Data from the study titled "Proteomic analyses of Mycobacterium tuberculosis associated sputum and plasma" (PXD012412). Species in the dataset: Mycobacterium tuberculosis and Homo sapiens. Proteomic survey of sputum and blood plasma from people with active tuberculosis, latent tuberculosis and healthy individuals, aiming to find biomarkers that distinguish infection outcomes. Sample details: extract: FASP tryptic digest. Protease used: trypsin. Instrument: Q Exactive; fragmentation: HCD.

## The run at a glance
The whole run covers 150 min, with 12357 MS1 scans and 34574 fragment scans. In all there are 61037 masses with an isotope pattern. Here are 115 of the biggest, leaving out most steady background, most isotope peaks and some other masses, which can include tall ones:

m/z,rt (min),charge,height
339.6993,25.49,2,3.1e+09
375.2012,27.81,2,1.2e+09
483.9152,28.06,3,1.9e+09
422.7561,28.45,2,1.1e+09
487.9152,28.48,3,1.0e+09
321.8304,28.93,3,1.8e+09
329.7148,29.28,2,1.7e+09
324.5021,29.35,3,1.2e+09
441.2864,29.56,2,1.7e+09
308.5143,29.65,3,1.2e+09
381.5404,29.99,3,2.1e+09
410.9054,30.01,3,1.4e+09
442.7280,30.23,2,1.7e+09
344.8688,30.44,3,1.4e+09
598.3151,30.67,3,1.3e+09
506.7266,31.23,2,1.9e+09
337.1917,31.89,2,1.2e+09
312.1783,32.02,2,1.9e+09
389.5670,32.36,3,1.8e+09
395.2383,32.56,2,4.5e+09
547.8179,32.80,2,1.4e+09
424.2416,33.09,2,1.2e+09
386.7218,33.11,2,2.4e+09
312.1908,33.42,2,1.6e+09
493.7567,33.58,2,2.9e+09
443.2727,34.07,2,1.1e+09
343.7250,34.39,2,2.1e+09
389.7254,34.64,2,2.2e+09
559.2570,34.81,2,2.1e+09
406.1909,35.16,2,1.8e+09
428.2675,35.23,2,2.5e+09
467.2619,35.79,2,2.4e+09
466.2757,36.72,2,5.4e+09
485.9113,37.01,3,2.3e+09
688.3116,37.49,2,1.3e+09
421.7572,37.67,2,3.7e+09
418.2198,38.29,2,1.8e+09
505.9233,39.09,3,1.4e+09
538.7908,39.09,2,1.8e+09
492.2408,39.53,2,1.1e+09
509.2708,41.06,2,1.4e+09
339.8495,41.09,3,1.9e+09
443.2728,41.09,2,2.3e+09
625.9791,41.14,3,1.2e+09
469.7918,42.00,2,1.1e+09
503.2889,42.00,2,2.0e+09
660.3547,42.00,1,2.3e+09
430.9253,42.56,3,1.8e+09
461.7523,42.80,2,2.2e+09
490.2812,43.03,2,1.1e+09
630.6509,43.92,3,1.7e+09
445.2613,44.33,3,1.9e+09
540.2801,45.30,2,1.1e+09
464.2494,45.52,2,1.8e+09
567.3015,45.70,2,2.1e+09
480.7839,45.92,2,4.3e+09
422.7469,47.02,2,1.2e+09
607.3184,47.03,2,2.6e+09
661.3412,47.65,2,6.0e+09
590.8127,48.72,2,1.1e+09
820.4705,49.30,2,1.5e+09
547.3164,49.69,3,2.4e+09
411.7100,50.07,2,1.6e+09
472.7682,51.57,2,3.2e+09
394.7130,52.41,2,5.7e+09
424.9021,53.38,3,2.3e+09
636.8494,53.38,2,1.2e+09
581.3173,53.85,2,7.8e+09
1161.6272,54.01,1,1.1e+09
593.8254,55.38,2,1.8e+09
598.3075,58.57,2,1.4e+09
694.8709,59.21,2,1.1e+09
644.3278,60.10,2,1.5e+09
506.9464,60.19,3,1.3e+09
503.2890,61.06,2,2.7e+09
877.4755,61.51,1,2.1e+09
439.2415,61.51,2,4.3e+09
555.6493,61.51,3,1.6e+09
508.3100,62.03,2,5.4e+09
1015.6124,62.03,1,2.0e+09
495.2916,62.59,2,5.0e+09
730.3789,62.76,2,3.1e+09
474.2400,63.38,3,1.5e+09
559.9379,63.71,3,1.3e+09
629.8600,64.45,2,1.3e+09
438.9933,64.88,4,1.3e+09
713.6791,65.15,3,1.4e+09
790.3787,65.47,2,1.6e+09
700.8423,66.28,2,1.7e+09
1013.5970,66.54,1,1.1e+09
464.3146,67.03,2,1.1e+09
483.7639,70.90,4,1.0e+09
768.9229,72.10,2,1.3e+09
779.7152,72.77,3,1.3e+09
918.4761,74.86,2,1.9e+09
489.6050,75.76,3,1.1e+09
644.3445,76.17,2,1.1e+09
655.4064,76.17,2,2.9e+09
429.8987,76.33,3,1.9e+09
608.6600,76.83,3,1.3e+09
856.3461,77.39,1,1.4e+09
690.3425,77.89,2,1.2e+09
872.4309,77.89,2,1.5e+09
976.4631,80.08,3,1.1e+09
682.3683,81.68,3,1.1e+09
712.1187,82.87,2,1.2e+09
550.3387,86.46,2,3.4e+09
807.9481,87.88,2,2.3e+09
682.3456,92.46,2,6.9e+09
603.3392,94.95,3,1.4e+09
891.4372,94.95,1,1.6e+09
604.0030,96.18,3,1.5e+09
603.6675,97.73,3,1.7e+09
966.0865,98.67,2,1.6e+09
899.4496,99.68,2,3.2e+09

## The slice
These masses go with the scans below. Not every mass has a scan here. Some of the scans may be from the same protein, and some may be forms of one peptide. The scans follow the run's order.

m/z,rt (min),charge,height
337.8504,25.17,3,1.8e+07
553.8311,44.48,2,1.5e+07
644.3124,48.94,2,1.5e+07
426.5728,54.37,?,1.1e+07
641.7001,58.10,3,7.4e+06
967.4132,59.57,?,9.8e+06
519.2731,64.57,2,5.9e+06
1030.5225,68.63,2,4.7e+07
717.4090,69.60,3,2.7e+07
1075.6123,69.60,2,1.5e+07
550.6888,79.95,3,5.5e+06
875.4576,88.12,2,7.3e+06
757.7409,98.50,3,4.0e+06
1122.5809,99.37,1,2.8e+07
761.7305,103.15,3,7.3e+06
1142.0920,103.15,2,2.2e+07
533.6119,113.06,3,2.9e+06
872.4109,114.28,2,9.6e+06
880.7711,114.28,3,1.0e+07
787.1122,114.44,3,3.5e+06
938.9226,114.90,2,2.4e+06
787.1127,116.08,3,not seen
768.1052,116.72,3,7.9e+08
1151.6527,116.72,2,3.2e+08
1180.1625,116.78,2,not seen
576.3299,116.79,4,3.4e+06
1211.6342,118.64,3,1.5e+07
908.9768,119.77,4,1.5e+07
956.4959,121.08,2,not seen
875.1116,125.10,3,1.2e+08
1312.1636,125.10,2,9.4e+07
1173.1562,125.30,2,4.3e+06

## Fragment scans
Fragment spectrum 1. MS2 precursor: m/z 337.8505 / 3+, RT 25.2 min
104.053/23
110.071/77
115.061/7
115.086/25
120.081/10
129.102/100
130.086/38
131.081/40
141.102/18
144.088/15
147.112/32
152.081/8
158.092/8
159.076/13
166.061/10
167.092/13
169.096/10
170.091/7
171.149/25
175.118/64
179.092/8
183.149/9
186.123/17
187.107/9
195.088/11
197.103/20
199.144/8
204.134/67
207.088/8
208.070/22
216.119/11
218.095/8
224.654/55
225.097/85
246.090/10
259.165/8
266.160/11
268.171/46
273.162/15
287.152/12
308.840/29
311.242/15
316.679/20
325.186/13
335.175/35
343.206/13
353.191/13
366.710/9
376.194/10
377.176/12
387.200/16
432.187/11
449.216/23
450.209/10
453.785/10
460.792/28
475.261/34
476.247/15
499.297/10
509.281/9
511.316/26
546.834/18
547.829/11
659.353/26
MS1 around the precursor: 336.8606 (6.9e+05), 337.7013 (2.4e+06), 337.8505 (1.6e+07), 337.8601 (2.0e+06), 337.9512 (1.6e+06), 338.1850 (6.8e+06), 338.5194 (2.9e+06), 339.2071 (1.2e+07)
Fragment ions:
m/z 147.112: y1 +K
m/z 204.134: y2 +G
m/z 335.175: y3 +M
m/z 449.216: y4 +N
m/z 659.353: y6 +PL
m/z 308.840: y8^3+ +HK
m/z 225.097: b2 +SH
m/z 353.191: b3 +K
m/z 129.102: y1-H2O
m/z 130.086: y1-NH3
m/z 186.123: y2-H2O
m/z 187.107: y2-NH3
m/z 432.187: y4-NH3
m/z 207.088: b2-H2O
m/z 273.162: b5-H2O^2+
m/z 197.103: a2
m/z 325.186: internal PLN
m/z 104.053: Imm-M
m/z 110.071: Imm-H
Sequences that fit:
1. SHKPLNMGK 99%

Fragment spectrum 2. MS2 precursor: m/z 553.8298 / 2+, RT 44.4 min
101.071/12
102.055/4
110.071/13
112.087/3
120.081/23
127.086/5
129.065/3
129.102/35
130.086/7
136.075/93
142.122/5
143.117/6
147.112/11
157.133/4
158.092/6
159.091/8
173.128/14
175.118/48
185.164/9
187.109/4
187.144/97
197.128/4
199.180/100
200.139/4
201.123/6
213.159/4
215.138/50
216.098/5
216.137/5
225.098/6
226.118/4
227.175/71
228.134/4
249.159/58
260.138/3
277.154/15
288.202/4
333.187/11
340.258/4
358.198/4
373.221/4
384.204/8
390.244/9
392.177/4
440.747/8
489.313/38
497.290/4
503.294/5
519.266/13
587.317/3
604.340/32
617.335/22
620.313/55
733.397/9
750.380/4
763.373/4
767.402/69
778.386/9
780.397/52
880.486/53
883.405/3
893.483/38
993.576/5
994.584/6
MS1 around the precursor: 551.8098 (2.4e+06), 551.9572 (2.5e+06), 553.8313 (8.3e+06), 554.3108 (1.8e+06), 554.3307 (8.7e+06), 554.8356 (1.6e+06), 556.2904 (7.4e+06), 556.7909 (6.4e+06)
Fragment ions:
m/z 175.118: y1 +R
m/z 604.340: y5
m/z 767.402: y6 +Y
m/z 384.204: y6^2+
m/z 880.486: y7 +I
m/z 440.747: y7^2+
m/z 993.576: y8 +L
m/z 497.290: y8^2+
m/z 227.175: b2 +LL
m/z 340.258: b3 +I
m/z 158.092: y1-NH3
m/z 587.317: y5-NH3
m/z 750.380: y6-NH3
m/z 199.180: a2
m/z 187.109: internal VS
m/z 249.159: internal IY-CO
m/z 277.154: internal IY
m/z 112.087: Imm-R-NH3
m/z 136.075: Imm-Y
m/z 994.584: y8 13C
Sequences that fit:
1. LLIYKVSN(deam)R 98%

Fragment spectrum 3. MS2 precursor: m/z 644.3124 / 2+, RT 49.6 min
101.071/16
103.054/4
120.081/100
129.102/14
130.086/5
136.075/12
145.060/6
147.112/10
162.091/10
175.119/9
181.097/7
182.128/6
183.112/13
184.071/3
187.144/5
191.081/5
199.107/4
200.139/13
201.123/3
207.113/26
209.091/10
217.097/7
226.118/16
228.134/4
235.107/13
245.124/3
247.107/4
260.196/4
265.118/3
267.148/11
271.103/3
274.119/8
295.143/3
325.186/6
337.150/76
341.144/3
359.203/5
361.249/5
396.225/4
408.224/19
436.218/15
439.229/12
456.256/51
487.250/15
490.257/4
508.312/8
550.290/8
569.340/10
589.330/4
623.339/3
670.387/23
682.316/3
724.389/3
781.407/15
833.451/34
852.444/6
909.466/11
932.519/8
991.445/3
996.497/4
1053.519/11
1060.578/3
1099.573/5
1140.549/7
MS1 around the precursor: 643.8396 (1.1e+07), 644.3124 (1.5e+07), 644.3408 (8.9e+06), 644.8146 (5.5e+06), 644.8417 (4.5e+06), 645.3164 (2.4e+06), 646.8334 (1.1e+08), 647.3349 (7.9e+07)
Fragment ions:
m/z 147.112: y1 +K
m/z 260.196: y2 +L
m/z 508.312: y4 +FT
m/z 623.339: y5 +D
m/z 724.389: y6 +T
m/z 781.407: y7 +G
m/z 852.444: y8 +A
m/z 909.466: y9 +G
m/z 996.497: y10 +S
m/z 1053.519: y11 +G
m/z 1140.549: y12 +S
m/z 235.107: b2 +FS
m/z 129.102: y1-H2O
m/z 130.086: y1-NH3
m/z 217.097: b2-H2O
m/z 274.119: b3-H2O
m/z 207.113: a2
m/z 120.081: Imm-F
Sequences that fit:
1. FSGSGAGTDFTLK 99%
Looks chimeric with: EPQVYTLPPSR, 2+, precursor 643.84. Ions: y1 175.119, y3 359.203, y4 456.256, y5 569.340, y6 670.387, y7 833.451, y8 932.519, y9 1060.578

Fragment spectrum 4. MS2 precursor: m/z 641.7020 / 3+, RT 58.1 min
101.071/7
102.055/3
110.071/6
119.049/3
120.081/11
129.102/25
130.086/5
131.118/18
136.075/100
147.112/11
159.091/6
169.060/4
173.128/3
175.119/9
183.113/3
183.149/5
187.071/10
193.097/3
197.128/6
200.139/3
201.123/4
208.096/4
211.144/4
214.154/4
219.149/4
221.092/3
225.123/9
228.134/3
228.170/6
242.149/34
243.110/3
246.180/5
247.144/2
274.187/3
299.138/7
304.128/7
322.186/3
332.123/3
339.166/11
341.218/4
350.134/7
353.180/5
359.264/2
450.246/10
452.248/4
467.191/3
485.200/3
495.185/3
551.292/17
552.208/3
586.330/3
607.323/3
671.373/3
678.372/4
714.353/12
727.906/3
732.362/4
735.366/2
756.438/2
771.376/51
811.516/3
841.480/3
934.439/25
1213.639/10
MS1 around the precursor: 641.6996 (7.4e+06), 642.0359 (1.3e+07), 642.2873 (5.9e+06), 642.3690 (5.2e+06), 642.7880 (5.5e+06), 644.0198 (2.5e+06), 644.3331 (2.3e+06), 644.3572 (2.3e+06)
Fragment ions:
m/z 147.112: y1 +K
m/z 246.180: y2 +V
m/z 359.264: y3 +L
m/z 1213.639: y11
m/z 607.323: y11^2+
m/z 671.373: y12^2+ +K
m/z 841.480: y15^2+ +LQV
m/z 242.149: b2 +LQ
m/z 129.102: y1-H2O
m/z 130.086: y1-NH3
m/z 228.170: y2-H2O
m/z 225.123: b2-NH3
m/z 214.154: a2
m/z 101.071: Imm-Q
m/z 102.055: Imm-E
Sequences that fit:
1. LQLQVKPSANDQELLVK 90%

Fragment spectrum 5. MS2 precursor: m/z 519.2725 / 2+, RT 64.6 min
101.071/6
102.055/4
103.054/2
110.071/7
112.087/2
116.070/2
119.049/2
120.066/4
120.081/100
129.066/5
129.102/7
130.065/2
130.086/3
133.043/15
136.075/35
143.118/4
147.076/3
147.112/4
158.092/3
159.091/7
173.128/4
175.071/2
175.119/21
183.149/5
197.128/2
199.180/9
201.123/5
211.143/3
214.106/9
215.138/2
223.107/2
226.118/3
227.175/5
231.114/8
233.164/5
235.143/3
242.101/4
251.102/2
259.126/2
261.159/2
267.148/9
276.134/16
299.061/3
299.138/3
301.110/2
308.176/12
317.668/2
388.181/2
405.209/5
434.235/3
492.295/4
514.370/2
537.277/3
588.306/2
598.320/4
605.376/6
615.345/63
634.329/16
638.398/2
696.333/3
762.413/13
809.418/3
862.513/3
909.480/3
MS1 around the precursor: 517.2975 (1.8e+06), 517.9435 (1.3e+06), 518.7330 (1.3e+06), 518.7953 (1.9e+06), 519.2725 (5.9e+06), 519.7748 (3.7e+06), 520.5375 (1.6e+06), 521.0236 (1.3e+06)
Fragment ions:
m/z 175.119: y1 +R
m/z 405.209: y3 +TE
m/z 615.345: y5 +PL
m/z 308.176: y5^2+
m/z 762.413: y6 +F
m/z 909.480: y7 +F
m/z 129.066: b2 +GA
m/z 276.134: b3 +F
m/z 158.092: y1-NH3
m/z 388.181: y3-NH3
m/z 598.320: y5-NH3
m/z 101.071: a2
m/z 183.149: internal PL-CO
m/z 197.128: internal LT-H2O
m/z 211.143: internal PL
m/z 215.138: internal LT
m/z 102.055: Imm-E
m/z 112.087: Imm-R-NH3
m/z 120.081: Imm-F
Sequences that fit:
1. GAFFPLTER 99%

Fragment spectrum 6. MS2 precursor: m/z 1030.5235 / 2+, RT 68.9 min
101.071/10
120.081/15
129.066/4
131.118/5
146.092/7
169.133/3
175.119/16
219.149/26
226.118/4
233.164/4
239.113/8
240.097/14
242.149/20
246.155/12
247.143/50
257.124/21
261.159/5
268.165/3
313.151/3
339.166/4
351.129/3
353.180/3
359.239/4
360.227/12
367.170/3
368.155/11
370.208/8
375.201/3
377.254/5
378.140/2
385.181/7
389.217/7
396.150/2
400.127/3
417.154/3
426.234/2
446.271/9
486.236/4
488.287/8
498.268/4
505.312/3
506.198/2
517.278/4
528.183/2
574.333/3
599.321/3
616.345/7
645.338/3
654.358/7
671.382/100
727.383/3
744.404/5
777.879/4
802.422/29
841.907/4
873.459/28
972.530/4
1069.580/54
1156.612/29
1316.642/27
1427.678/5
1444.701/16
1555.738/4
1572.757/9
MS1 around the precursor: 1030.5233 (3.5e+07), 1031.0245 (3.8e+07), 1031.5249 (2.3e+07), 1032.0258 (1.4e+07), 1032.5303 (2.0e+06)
Fragment ions:
m/z 175.119: y1 +R
m/z 246.155: y2 +A
m/z 359.239: y3 +I
m/z 616.345: y5 +EQ
m/z 873.459: y7 +QE
m/z 1316.642: y11
m/z 599.321: y5-NH3
m/z 727.383: y6-H2O
m/z 101.071: a1
Sequences that fit:
1. QVDLERERASQEEQIAR via the M+3 peak 70%
2. something else 30%

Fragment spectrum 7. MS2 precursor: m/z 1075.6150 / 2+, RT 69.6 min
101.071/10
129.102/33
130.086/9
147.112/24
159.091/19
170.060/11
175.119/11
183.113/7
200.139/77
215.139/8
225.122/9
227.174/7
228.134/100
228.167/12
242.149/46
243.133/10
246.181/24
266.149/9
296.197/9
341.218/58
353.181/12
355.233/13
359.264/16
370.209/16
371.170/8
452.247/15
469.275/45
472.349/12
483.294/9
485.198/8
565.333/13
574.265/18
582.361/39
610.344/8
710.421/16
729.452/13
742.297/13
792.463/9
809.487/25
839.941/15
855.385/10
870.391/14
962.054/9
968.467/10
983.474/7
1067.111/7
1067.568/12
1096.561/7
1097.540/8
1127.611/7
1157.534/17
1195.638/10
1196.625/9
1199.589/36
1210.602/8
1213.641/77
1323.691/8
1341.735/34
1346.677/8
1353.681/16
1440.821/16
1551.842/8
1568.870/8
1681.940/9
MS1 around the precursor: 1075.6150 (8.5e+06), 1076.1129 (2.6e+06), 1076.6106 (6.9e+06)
Relative to scan 4, the neutral mass is about 227.13 Da heavier. Recurring here: that scan's y1, y2, y3 and y11. Moved by the same mass: that scan's b2 to 469.275 (b4 here).
Fragment ions:
m/z 147.112: y1 +K
m/z 246.181: y2 +V
m/z 359.264: y3 +L
m/z 472.349: y4 +L
m/z 729.452: y6 +QE
m/z 1213.641: y11
m/z 1341.735: y12 +K
m/z 1568.870: y14 +QV
m/z 1681.940: y15 +L
m/z 962.054: y17^2+ +LQ
m/z 228.134: b2 +NI
m/z 341.218: b3 +L
m/z 469.275: b4 +Q
m/z 582.361: b5 +L
m/z 710.421: b6 +Q
m/z 809.487: b7 +V
m/z 839.941: b15^2+
m/z 129.102: y1-H2O
m/z 130.086: y1-NH3
m/z 1195.638: y11-H2O
m/z 1196.625: y11-NH3
m/z 1551.842: y14-NH3
m/z 452.247: b4-NH3
m/z 565.333: b5-NH3
m/z 792.463: b7-NH3
m/z 200.139: a2
m/z 215.139: internal EL-CO
m/z 225.122: internal EL-H2O
m/z 227.174: internal IL
m/z 242.149: internal LQ
m/z 243.133: internal EL
m/z 355.233: internal ILQ
m/z 370.209: internal QLQ
m/z 483.294: internal LQLQ
m/z 485.198: internal PSAND
m/z 101.071: Imm-Q
Sequences that fit:
1. NILQLQVKPSANDQELLVK 99%

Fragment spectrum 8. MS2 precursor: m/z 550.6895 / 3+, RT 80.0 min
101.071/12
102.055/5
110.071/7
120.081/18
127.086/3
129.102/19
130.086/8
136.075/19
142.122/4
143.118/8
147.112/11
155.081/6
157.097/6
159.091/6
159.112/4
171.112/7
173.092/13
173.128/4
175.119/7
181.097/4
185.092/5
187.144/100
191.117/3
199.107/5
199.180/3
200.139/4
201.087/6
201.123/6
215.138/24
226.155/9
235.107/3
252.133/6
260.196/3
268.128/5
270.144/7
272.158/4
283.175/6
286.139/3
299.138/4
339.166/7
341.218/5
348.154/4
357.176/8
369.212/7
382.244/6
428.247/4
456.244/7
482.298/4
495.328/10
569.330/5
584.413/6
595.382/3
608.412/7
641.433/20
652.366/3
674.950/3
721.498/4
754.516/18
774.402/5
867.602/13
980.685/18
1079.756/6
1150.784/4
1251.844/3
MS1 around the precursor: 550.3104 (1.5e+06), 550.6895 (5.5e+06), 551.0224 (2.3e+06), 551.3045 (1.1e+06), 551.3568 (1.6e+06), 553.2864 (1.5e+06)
Fragment ions:
m/z 147.112: y1 +K
m/z 260.196: y2 +I
m/z 584.413: y5 +PKV
m/z 641.433: y6 +G
m/z 754.516: y7 +L
m/z 867.602: y8 +I
m/z 980.685: y9 +L
m/z 1079.756: y10 +V
m/z 1150.784: y11 +A
m/z 1251.844: y12 +T
m/z 674.950: y13^2+ +P
m/z 215.138: b2 +TL
m/z 129.102: y1-H2O
m/z 130.086: y1-NH3
m/z 652.366: b7-H2O
m/z 187.144: a2
m/z 127.086: internal GP-CO
m/z 143.118: internal AV-CO
m/z 155.081: internal GP
m/z 157.097: internal SP-CO
m/z 171.112: internal AV
m/z 173.092: internal TA
m/z 173.128: internal LS-CO
m/z 181.097: internal PT-H2O
m/z 185.092: internal SP
m/z 199.107: internal PT
m/z 201.123: internal LS
m/z 226.155: internal PK
m/z 252.133: internal PTA-H2O
m/z 268.128: internal SPT-H2O
m/z 270.144: internal PTA
m/z 272.158: internal TAV
m/z 283.175: internal GPK
m/z 286.139: internal SPT
m/z 357.176: internal SPTA
m/z 369.212: internal PTAV
m/z 382.244: internal GPKV
m/z 482.298: internal PTAVL
m/z 595.382: internal PTAVLI
Sequences that fit:
1. TLSPTAVLILGPKVIK 99%

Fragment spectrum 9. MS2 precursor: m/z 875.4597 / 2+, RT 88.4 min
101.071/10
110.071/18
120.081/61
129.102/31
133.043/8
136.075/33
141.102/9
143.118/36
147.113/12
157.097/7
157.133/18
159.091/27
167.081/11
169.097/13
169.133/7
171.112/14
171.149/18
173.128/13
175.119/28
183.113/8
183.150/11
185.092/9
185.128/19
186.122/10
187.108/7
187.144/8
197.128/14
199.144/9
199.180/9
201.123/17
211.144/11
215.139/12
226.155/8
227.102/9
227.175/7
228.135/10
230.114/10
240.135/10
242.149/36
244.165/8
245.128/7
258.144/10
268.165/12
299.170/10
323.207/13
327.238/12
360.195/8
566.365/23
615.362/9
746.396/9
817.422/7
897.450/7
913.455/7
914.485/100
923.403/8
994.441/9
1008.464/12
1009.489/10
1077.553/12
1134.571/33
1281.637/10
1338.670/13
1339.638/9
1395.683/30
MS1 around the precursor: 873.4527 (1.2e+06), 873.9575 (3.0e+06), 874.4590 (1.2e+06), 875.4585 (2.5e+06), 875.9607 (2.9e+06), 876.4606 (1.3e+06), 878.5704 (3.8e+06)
Fragment ions:
m/z 175.119: y1 +R
m/z 360.195: y3 +NA
m/z 615.362: y6 +AAI
m/z 746.396: y7 +M
m/z 914.485: y9 +PA
m/z 1077.553: y10 +Y
m/z 1134.571: y11 +G
m/z 1281.637: y12 +F
m/z 1338.670: y13 +G
m/z 1395.683: y14 +G
m/z 185.128: b2 +AL
m/z 242.149: b3 +G
m/z 897.450: y9-NH3
m/z 157.133: a2
m/z 141.102: internal PA-CO
m/z 143.118: internal LG-CO
m/z 169.097: internal PA
m/z 171.112: internal LG
m/z 228.135: internal IN
m/z 299.170: internal AIN
m/z 120.081: Imm-F
m/z 136.075: Imm-Y
Sequences that fit:
1. ALGIGGFGYPAMAAINAR 99%

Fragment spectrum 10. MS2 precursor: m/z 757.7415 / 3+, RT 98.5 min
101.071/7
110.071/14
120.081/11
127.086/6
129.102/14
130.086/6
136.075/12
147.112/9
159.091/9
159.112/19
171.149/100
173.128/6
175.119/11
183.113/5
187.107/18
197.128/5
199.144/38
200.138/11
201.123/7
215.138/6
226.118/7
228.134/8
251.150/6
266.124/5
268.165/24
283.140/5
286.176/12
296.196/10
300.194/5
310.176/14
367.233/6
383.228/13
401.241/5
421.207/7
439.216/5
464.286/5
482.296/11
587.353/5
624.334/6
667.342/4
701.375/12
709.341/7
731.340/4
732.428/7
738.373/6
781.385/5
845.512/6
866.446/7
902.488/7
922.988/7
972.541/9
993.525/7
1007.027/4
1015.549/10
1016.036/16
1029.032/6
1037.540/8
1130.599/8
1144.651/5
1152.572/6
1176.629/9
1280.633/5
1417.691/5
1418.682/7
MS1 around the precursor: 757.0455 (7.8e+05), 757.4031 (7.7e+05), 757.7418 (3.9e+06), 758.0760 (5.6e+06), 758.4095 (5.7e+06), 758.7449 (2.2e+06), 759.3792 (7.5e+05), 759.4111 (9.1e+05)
Fragment ions: nothing assigned
Sequences that fit: unknown

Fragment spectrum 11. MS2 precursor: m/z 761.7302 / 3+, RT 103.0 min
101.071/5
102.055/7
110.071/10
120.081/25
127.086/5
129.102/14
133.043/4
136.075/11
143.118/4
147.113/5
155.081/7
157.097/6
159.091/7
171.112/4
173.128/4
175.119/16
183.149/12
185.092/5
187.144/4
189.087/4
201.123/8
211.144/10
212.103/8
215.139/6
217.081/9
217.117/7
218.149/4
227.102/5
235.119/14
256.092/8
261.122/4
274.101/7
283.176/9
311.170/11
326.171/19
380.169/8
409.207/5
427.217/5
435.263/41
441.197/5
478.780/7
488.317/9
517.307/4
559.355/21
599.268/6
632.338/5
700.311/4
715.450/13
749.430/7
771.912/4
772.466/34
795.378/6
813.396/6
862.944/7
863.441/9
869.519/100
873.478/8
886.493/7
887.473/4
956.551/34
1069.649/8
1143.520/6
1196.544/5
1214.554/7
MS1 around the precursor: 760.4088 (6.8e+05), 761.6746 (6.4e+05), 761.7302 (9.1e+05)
Fragment ions:
m/z 175.119: y1 +R
m/z 488.317: y4 +SLL
m/z 559.355: y5 +A
m/z 715.450: y7 +GV
m/z 772.466: y8 +G
m/z 869.519: y9 +P
m/z 435.263: y9^2+
m/z 956.551: y10 +S
m/z 478.780: y10^2+
m/z 1069.649: y11 +L
m/z 274.101: b3 +ASD
m/z 599.268: b6 +PLD
m/z 700.311: b7 +T
m/z 813.396: b8 +L
m/z 1143.520: b12
m/z 1214.554: b13 +A
m/z 256.092: b3-H2O
m/z 795.378: b8-H2O
m/z 1196.544: b13-H2O
m/z 127.086: internal PG-CO
m/z 129.102: internal GV-CO
m/z 143.118: internal LG-CO
m/z 155.081: internal PG
m/z 157.097: internal GV
m/z 171.112: internal LG
m/z 173.128: internal LS-CO
m/z 183.149: internal PL-CO
m/z 185.092: internal SP
m/z 187.144: internal TL-CO
m/z 189.087: internal DT-CO
m/z 201.123: internal LS
m/z 211.144: internal PL
m/z 212.103: internal PGG
m/z 215.139: internal TL
m/z 217.081: internal DT
m/z 311.170: internal PGGV
m/z 326.171: internal DPL
m/z 427.217: internal PLDT
m/z 441.197: internal DPLD
m/z 102.055: Imm-E
Sequences that fit:
1. ASDPLDTLGSEGALSPGGVASLLR 99%

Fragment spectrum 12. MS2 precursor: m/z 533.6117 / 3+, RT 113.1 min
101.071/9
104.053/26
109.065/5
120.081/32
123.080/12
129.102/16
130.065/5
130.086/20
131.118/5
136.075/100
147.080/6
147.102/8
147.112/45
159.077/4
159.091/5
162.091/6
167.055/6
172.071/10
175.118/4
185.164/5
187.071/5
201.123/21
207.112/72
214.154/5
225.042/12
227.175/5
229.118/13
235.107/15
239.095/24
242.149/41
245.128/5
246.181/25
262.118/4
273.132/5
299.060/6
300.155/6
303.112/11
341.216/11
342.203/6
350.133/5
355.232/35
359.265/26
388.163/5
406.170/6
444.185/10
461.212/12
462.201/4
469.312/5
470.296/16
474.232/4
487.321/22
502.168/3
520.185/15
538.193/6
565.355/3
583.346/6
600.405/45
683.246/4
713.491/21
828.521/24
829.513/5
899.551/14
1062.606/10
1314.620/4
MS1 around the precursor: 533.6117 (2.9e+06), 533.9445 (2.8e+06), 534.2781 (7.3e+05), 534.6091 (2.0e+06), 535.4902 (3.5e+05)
Fragment ions:
m/z 147.112: y1 +K
m/z 246.181: y2 +V
m/z 359.265: y3 +L
m/z 487.321: y4 +Q
m/z 600.405: y5 +L
m/z 713.491: y6 +L
m/z 828.521: y7 +D
m/z 899.551: y8 +A
m/z 1062.606: y9 +Y
m/z 235.107: b2 +SF
m/z 406.170: b4 +NG
m/z 129.102: y1-H2O
m/z 130.086: y1-NH3
m/z 469.312: y4-H2O
m/z 470.296: y4-NH3
m/z 388.163: b4-H2O
m/z 520.185: b5-NH3
m/z 683.246: b6-NH3
m/z 207.112: a2
m/z 159.077: internal AD-CO
m/z 172.071: internal NG
m/z 187.071: internal AD
m/z 201.123: internal DL-CO
m/z 214.154: internal LQ-CO
m/z 227.175: internal LL
m/z 229.118: internal DL
m/z 242.149: internal LQ
m/z 262.118: internal FN
m/z 300.155: internal ADL
m/z 303.112: internal NGM
m/z 341.216: internal QLV
m/z 342.203: internal DLL
m/z 350.133: internal YAD
m/z 355.232: internal LLQ
m/z 101.071: Imm-Q
m/z 104.053: Imm-M
m/z 120.081: Imm-F
m/z 136.075: Imm-Y
Sequences that fit:
1. SFNGMYADLLQLVK 99%

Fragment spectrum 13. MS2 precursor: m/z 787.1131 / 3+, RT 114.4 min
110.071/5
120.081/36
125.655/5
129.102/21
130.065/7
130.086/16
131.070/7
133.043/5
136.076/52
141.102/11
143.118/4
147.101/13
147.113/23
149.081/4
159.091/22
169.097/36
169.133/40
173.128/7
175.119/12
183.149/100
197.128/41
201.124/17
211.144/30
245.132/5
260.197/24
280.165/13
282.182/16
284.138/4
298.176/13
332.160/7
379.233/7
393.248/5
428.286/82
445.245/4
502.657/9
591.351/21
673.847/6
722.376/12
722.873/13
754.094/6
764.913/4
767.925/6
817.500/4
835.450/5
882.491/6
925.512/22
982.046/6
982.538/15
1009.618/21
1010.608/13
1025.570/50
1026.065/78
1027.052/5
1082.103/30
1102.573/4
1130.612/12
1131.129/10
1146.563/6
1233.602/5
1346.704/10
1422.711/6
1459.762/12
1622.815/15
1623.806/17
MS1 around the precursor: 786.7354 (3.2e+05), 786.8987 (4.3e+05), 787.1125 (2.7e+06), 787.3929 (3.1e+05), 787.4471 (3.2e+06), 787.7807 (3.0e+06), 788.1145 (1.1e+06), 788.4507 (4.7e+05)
Fragment ions:
m/z 147.113: y1 +K
m/z 260.197: y2 +I
m/z 428.286: y4 +PA
m/z 591.351: y5 +Y
m/z 767.925: y12^2+
m/z 925.512: y15^2+ +SID
m/z 982.046: y16^2+ +L
m/z 1025.570: y17^2+ +S
m/z 1082.103: y18^2+ +I
m/z 754.094: y19^3+ +P
m/z 197.128: b2 +VP
m/z 129.102: y1-H2O
m/z 130.086: y1-NH3
m/z 379.233: b4-H2O
m/z 169.133: a2
m/z 141.102: internal PA-CO
m/z 169.097: internal PA
m/z 173.128: internal IS-CO
m/z 183.149: internal PI-CO
m/z 201.124: internal IS
m/z 211.144: internal PI
m/z 280.165: internal PIS-H2O
m/z 282.182: internal PAI
m/z 298.176: internal PIS
m/z 332.160: internal YPA
m/z 445.245: internal LYPA
m/z 120.081: Imm-F
m/z 136.076: Imm-Y
m/z 1026.065: y17^2+ 13C
Sequences that fit:
1. VPISLSIDRLE(cam)FDLLYPAIK 35%
2. VPISLSIDRLEFD(cam)LLYPAIK 15%
3. VPISLSID(cam)RLEFDLLYPAIK 15%
4. something else 35%

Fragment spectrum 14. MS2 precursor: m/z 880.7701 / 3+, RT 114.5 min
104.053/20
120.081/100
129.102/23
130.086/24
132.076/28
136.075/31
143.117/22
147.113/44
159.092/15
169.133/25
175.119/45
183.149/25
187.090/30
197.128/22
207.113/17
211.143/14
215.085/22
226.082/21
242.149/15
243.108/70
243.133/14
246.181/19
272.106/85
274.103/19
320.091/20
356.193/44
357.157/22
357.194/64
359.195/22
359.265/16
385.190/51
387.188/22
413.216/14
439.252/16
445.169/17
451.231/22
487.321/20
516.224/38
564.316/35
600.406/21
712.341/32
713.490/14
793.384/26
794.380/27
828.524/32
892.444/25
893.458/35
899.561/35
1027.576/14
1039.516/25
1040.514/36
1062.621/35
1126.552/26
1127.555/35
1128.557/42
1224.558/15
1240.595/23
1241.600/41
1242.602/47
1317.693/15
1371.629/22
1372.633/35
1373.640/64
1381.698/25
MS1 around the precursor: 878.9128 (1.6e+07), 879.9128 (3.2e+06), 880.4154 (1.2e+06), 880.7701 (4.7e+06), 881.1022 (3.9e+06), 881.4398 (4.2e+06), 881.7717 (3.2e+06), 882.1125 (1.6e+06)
Relative to scan 12, this peptide measures about 1041.48 Da heavier. The peaks in common include that scan's y2, y3, y4, y5, y6, y7, y8 and y9.
Fragment ions:
m/z 147.113: y1 +K
m/z 246.181: y2 +V
m/z 359.265: y3 +L
m/z 487.321: y4 +Q
m/z 600.406: y5 +L
m/z 713.490: y6 +L
m/z 828.524: y7 +D
m/z 899.561: y8 +A
m/z 1062.621: y9 +Y
m/z 1381.698: y12 +N(deam)GM(ox)
m/z 243.108: b2 +NQ
m/z 356.193: b3 +L
m/z 516.224: b4 +C(cam)
m/z 712.341: b6 +PV
m/z 129.102: y1-H2O
m/z 130.086: y1-NH3
m/z 226.082: b2-NH3
m/z 1241.600: b11-H2O
m/z 320.091: internal N(deam)GM(ox)
m/z 357.157: internal C(cam)PV
m/z 439.252: internal PVIE
m/z 104.053: Imm-M
m/z 120.081: Imm-F
m/z 136.075: Imm-Y
m/z 1242.602: b11-H2O 13C
Sequences that fit:
1. NQLC(cam)PVIEASFN(deam)GM(ox)YADLLQLVK 95%

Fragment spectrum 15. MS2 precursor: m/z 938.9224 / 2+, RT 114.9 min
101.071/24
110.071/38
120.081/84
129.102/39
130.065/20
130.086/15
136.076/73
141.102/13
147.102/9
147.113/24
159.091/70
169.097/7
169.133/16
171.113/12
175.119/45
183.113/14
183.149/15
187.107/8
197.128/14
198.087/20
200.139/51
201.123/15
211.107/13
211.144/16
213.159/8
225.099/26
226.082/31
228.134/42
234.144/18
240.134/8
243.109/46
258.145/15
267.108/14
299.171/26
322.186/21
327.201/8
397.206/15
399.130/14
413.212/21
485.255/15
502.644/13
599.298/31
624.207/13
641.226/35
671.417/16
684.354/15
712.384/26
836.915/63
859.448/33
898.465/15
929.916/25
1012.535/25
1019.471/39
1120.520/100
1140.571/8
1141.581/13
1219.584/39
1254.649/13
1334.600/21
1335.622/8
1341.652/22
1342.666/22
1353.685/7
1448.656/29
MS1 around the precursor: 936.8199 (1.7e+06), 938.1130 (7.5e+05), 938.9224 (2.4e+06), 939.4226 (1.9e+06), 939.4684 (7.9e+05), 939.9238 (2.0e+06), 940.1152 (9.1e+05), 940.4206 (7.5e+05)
Fragment ions:
m/z 175.119: y1 +R
m/z 322.186: y2 +F
m/z 485.255: y3 +Y
m/z 599.298: y4 +N
m/z 712.384: y5 +L
m/z 859.448: y6 +F
m/z 1019.471: y7 +C(cam)
m/z 1120.520: y8 +T
m/z 1219.584: y9 +V
m/z 1334.600: y10 +D
m/z 1448.656: y11 +N
m/z 243.109: b2 +QN
m/z 225.099: b2-H2O
m/z 226.082: b2-NH3
m/z 641.226: b5-NH3
m/z 101.071: a1
m/z 929.916: parent-H2O^2+
m/z 183.113: internal VT-H2O
m/z 200.139: internal LN-CO
m/z 201.123: internal VT
m/z 228.134: internal LN
m/z 120.081: Imm-F
m/z 136.076: Imm-Y
m/z 159.091: Imm-W
Sequences that fit:
1. QNWNDVTC(cam)FLNYFR 99%

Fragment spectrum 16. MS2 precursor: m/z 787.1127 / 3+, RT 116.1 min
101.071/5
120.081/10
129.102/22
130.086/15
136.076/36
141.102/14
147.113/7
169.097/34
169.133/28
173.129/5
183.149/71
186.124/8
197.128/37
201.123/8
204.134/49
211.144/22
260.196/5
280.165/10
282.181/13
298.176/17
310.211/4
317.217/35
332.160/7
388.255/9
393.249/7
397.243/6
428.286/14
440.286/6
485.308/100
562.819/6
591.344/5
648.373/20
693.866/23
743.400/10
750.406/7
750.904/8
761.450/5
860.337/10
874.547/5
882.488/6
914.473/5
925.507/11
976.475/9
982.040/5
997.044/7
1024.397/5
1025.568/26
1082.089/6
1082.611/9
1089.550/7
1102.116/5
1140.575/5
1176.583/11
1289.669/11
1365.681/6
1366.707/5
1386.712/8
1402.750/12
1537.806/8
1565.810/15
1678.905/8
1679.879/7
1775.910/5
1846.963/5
Fragment ions: nothing assigned
Sequences that fit: unknown

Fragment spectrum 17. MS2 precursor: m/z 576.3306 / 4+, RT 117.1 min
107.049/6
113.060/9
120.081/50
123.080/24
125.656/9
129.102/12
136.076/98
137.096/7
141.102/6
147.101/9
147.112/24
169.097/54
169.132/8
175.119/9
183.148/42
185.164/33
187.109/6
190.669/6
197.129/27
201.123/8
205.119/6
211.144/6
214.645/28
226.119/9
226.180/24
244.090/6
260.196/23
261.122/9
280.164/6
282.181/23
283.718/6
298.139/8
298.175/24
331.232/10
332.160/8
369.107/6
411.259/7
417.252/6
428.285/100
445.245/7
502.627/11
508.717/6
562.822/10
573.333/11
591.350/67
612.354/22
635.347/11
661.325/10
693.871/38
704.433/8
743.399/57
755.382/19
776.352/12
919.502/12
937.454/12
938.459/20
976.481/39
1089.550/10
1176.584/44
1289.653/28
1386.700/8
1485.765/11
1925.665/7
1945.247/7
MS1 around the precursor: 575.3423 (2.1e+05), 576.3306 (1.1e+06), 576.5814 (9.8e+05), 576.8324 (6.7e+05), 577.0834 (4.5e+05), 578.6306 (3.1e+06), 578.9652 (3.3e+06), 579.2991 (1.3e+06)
Fragment ions:
m/z 147.112: y1 +K
m/z 260.196: y2 +I
m/z 331.232: y3 +A
m/z 428.285: y4 +P
m/z 214.645: y4^2+
m/z 591.350: y5 +Y
m/z 704.433: y6 +L
m/z 197.129: b2 +VP
m/z 612.354: b11^2+
m/z 743.399: b13^2+ +FD
m/z 129.102: y1-H2O
m/z 411.259: y4-NH3
m/z 169.132: a2
m/z 141.102: internal PA-CO
m/z 169.097: internal PA
m/z 183.148: internal PI-CO
m/z 201.123: internal IS
m/z 211.144: internal PI
m/z 261.122: internal YP
m/z 280.164: internal PIS-H2O
m/z 282.181: internal PAI
m/z 298.175: internal PIS
m/z 332.160: internal YPA
m/z 445.245: internal LYPA
m/z 120.081: Imm-F
m/z 136.076: Imm-Y
Sequences that fit:
1. VPISLSIDRLEFDLLYPAIK 90%

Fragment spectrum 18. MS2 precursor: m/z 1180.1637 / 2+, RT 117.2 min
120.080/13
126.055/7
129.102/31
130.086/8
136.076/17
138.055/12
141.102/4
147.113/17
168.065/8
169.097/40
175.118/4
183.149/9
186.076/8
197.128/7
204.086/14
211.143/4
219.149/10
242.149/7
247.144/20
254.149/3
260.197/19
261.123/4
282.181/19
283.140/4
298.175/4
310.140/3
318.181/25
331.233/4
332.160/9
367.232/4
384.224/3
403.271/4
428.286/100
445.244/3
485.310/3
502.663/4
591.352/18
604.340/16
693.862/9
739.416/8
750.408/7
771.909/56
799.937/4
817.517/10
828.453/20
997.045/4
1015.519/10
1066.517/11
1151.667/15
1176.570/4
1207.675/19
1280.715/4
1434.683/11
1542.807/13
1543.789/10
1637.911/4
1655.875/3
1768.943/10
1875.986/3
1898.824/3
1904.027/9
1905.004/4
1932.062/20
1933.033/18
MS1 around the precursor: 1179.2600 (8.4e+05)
Against scan 17, this peptide measures about 57.02 Da heavier. Recurring here: that scan's y1, y2, y3, y4 and y5. Moved by the same mass, divided by the ion's charge: scan 17's b2 to 254.149, b13^2+ to 771.909.
Fragment ions:
m/z 147.113: y1 +K
m/z 260.197: y2 +I
m/z 331.233: y3 +A
m/z 428.286: y4 +P
m/z 591.352: y5 +Y
m/z 817.517: y7 +LL
m/z 739.416: y12^2+
m/z 997.045: y17^2+
m/z 254.149: b2 +(cam)-VP
m/z 367.232: b3 +I
m/z 1151.667: b10
m/z 1280.715: b11 +E
m/z 1542.807: b13 +FD
m/z 771.909: b13^2+
m/z 1655.875: b14 +L
m/z 828.453: b14^2+
m/z 1932.062: b16 +LY
m/z 130.086: y1-NH3
m/z 1637.911: b14-H2O
m/z 129.102: a1
m/z 141.102: internal PA-CO
m/z 169.097: internal PA
m/z 183.149: internal PI-CO
m/z 211.143: internal PI
m/z 261.123: internal YP
m/z 282.181: internal PAI
m/z 298.175: internal PIS
m/z 332.160: internal YPA
m/z 445.244: internal LYPA
m/z 120.080: Imm-F
m/z 136.076: Imm-Y
Sequences that fit:
1. (cam)-VPISLSIDRLEFDLLYPAIK 65%
2. something else 35%

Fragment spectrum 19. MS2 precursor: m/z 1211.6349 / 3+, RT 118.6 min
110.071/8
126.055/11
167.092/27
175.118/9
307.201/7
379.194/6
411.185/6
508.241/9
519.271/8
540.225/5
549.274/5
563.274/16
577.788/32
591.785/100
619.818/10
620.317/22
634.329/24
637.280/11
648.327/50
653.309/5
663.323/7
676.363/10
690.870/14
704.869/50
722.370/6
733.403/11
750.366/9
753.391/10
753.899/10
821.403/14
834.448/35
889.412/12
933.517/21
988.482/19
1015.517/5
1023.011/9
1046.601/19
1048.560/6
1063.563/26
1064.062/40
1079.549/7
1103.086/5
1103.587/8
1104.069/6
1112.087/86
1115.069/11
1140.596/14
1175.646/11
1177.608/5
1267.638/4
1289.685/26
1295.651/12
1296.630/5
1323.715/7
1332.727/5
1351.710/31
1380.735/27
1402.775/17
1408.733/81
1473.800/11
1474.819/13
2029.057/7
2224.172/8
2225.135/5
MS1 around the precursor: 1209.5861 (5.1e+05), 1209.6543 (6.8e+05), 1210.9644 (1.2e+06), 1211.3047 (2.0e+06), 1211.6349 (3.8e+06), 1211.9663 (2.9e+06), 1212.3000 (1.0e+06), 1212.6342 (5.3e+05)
Fragment ions:
m/z 175.118: y1 +R
m/z 2224.172: y20
m/z 1296.630: b13
m/z 1103.587: y20-H2O^2+
m/z 110.071: Imm-H
Sequences that fit:
1. LSTSTN(deam)GVAFM(ox)GILDGRPGNPLQNLQHVNLKAPR 20%
2. PPMVPMPPRPPIAPMPPMAPVPPGSRM(ox)APVPPGPR 15%
3. something else 65%

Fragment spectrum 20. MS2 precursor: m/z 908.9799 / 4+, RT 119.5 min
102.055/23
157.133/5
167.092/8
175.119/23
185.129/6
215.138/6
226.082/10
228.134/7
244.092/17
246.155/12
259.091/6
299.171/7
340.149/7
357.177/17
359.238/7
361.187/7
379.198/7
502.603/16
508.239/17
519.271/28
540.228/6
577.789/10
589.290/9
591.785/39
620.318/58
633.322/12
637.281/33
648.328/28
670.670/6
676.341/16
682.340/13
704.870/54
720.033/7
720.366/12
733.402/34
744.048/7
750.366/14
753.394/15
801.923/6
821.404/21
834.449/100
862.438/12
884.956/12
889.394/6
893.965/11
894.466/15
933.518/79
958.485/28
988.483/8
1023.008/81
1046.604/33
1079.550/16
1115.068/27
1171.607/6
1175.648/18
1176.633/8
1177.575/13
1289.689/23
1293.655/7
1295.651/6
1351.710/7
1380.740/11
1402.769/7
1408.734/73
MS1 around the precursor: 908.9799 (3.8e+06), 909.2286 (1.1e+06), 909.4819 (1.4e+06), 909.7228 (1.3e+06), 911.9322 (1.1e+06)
Fragment ions: nothing assigned
Sequences that fit: unidentified

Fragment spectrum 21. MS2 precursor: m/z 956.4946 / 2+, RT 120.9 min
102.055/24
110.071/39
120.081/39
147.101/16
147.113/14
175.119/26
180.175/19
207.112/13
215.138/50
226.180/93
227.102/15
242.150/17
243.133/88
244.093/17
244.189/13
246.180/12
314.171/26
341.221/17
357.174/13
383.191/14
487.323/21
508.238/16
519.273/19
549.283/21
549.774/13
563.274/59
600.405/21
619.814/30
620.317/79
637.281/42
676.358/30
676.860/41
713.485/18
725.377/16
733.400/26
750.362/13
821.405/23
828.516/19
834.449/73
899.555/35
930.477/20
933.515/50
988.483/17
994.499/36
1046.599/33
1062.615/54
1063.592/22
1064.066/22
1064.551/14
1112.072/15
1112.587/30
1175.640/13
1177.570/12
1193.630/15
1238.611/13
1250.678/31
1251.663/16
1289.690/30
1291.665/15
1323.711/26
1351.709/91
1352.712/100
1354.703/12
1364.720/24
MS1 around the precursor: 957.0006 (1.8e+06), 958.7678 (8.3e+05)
Relative to scan 12, the neutral mass is about 313.16 Da heavier. Shared peaks include scan 12's y1, y2, y4, y5, y6, y7, y8 and y9.
Fragment ions:
m/z 147.113: y1 +K
m/z 246.180: y2 +V
m/z 487.323: y4 +QL
m/z 600.405: y5 +L
m/z 713.485: y6 +L
m/z 828.516: y7 +D
m/z 899.555: y8 +A
m/z 1062.615: y9 +Y
m/z 1250.678: y11 +GM
m/z 1364.720: y12 +N
m/z 243.133: b2 +IE
m/z 314.171: b3 +A
m/z 1175.640: y10-H2O
m/z 383.191: b4-H2O
m/z 215.138: a2
m/z 102.055: Imm-E
m/z 120.081: Imm-F
Sequences that fit:
1. IEASFNGMYADLLQLVK 99%

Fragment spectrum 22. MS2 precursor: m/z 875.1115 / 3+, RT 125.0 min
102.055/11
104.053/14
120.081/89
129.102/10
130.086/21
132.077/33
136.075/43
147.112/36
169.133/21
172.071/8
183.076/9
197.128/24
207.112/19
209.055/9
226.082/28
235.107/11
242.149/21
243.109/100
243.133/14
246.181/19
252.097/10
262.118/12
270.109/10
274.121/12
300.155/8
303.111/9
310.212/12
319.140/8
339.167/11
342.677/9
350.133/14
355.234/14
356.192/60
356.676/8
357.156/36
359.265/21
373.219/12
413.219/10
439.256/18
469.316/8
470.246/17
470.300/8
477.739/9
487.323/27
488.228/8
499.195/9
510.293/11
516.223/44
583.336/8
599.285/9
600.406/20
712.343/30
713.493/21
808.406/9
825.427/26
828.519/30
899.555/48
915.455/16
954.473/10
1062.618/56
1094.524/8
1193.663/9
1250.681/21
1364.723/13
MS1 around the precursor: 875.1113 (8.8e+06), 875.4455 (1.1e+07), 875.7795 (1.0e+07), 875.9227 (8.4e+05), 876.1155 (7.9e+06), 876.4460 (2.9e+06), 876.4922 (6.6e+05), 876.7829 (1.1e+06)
Against scan 21, this peptide measures about 711.34 Da heavier. Recurring here: that scan's y4, y5, y6, y7, y8, y9, y11 and y12. Moved by the same mass: that scan's b2 to 954.473 (b8 here).
Fragment ions:
m/z 147.112: y1 +K
m/z 246.181: y2 +V
m/z 359.265: y3 +L
m/z 487.323: y4 +Q
m/z 600.406: y5 +L
m/z 713.493: y6 +L
m/z 828.519: y7 +D
m/z 899.555: y8 +A
m/z 1062.618: y9 +Y
m/z 1193.663: y10 +M
m/z 1250.681: y11 +G
m/z 1364.723: y12 +N
m/z 243.109: b2 +NQ
m/z 356.192: b3 +L
m/z 516.223: b4 +C(cam)
m/z 712.343: b6 +PV
m/z 825.427: b7 +I
m/z 954.473: b8 +E
m/z 129.102: y1-H2O
m/z 130.086: y1-NH3
m/z 469.316: y4-H2O
m/z 470.300: y4-NH3
m/z 226.082: b2-NH3
m/z 339.167: b3-NH3
m/z 499.195: b4-NH3
m/z 808.406: b7-NH3
m/z 1094.524: b10-H2O
m/z 488.228: a4
m/z 169.133: internal PV-CO
m/z 172.071: internal NG
m/z 197.128: internal PV
m/z 207.112: internal SF-CO
m/z 235.107: internal SF
m/z 242.149: internal QL
m/z 243.133: internal IE
m/z 262.118: internal FN
m/z 274.121: internal LC(cam)
m/z 300.155: internal ADL
m/z 303.111: internal NGM
m/z 310.212: internal PVI
m/z 319.140: internal FNG
m/z 350.133: internal YAD
m/z 355.234: internal LLQ
m/z 357.156: internal C(cam)PV
m/z 439.256: internal PVIE
m/z 470.246: internal LC(cam)PV
m/z 510.293: internal PVIEA
m/z 102.055: Imm-E
m/z 104.053: Imm-M
m/z 120.081: Imm-F
m/z 136.075: Imm-Y
Sequences that fit:
1. NQLC(cam)PVIEASFNGMYADLLQLVK 99%

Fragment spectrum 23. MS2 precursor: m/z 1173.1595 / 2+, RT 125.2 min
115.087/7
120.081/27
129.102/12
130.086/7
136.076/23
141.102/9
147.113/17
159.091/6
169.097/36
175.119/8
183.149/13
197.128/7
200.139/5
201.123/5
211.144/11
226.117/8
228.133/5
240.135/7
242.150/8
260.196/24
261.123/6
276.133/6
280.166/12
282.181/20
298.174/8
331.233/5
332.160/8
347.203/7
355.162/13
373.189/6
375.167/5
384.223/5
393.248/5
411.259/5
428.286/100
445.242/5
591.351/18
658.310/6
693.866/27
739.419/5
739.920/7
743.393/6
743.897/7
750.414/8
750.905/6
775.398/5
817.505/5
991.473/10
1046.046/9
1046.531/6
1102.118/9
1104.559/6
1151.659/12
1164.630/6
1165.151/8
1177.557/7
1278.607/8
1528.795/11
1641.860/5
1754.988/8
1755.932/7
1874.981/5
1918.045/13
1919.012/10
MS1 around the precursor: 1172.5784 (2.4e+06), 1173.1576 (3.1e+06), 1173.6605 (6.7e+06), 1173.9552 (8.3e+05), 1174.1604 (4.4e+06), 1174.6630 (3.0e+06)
Against scan 17, the neutral mass is about 43.01 Da heavier. The peaks in common include scan 17's y1, y2, y3, y4 and y5. Moved by the same mass: scan 17's b2 to 240.135.
Fragment ions:
m/z 147.113: y1 +K
m/z 260.196: y2 +I
m/z 331.233: y3 +A
m/z 428.286: y4 +P
m/z 591.351: y5 +Y
m/z 817.505: y7 +LL
m/z 739.419: y12^2+
m/z 1102.118: y19^2+
m/z 240.135: b2 +(carb)-VP
m/z 1528.795: b13
m/z 1641.860: b14 +L
m/z 1754.988: b15 +L
m/z 1918.045: b16 +Y
m/z 129.102: y1-H2O
m/z 130.086: y1-NH3
m/z 411.259: y4-NH3
m/z 115.087: a1
m/z 1164.630: parent-NH3^2+
m/z 141.102: internal PA-CO
m/z 169.097: internal PA
m/z 183.149: internal PI-CO
m/z 201.123: internal IS
m/z 211.144: internal PI
m/z 261.123: internal YP
m/z 280.166: internal PIS-H2O
m/z 282.181: internal PAI
m/z 298.174: internal PIS
m/z 332.160: internal YPA
m/z 445.242: internal LYPA
m/z 120.081: Imm-F
m/z 136.076: Imm-Y
m/z 739.920: y12^2+ 13C
Sequences that fit:
1. (carb)-VPISLSIDRLEFDLLYPAIK 85%
2. something else 15%

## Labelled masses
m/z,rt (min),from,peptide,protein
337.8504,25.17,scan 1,SHKPLNMGK,C4B (or a close relative)
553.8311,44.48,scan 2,LLIYKVSN(deam)R,IGKV2D-24
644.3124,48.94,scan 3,FSGSGAGTDFTLK,IGKV2D-24 (or a close relative)
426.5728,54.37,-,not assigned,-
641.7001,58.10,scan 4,LQLQVKPSANDQELLVK,BPIFB1
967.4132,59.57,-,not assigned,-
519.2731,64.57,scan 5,GAFFPLTER,PLTP
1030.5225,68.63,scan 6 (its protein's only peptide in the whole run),QVDLERERASQEEQIAR via the M+3 peak (uncertain),"PPL, if the peptide is right (rests on one peptide)"
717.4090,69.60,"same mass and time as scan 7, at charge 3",NILQLQVKPSANDQELLVK,BPIFB1
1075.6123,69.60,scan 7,NILQLQVKPSANDQELLVK,BPIFB1
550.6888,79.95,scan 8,TLSPTAVLILGPKVIK,BPIFB1
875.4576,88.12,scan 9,ALGIGGFGYPAMAAINAR,PDIA6
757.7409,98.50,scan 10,not assigned,-
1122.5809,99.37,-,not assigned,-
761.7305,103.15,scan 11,ASDPLDTLGSEGALSPGGVASLLR,C4B (or a close relative)
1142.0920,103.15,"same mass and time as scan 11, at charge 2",ASDPLDTLGSEGALSPGGVASLLR,C4B (or a close relative)
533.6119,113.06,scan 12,SFNGMYADLLQLVK,BPIFB1
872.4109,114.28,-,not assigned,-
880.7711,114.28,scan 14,NQLC(cam)PVIEASFN(deam)GM(ox)YADLLQLVK,BPIFB1
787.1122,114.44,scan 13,VPISLSIDRLE(cam)FDLLYPAIK (only a guess),"BPIFB1, if the peptide is right"
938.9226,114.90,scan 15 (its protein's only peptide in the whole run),QNWNDVTC(cam)FLNYFR,CLEC4E (rests on one peptide)
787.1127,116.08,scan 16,not assigned,-
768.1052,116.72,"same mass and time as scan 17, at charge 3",VPISLSIDRLEFDLLYPAIK,BPIFB1
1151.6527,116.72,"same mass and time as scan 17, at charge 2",VPISLSIDRLEFDLLYPAIK,BPIFB1
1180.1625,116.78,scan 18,(cam)-VPISLSIDRLEFDLLYPAIK (uncertain),"BPIFB1, if the peptide is right"
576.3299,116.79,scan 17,VPISLSIDRLEFDLLYPAIK,BPIFB1
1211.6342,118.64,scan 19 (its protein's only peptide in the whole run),LSTSTN(deam)GVAFM(ox)GILDGRPGNPLQNLQHVNLKAPR (only a guess),"TBC1D14, if the peptide is right (rests on one peptide)"
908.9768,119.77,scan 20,not assigned,-
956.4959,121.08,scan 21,IEASFNGMYADLLQLVK,BPIFB1
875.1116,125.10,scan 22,NQLC(cam)PVIEASFNGMYADLLQLVK,BPIFB1
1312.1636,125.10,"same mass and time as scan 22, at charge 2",NQLC(cam)PVIEASFNGMYADLLQLVK,BPIFB1
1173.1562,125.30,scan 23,(carb)-VPISLSIDRLEFDLLYPAIK,BPIFB1

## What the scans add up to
- Scans 1 and 11: 2 peptides of Complement C4-B (C4B, P0C0L5). These scans cover residues 615-623 and 982-1005 of its 1744 residues. Each could also come from a close relative.
- Scans 2 and 3: 2 peptides of Probable non-functional immunoglobulin kappa variable 2D-24 (IGKV2D-24, A0A075B6R9). These scans cover residues 71-79 and 87-99 of its 120 residues. 1 of the peptides could also come from a close relative.
- Scans 4, 7, 8, 12, 14, 17, 21, 22 and 23: 7 peptides of BPI fold-containing family B member 1 (BPIFB1, Q8TDL5). These scans cover residues 22-37, 93-111 and 198-240 of its 484 residues. Scans 13 and 18 may belong here too.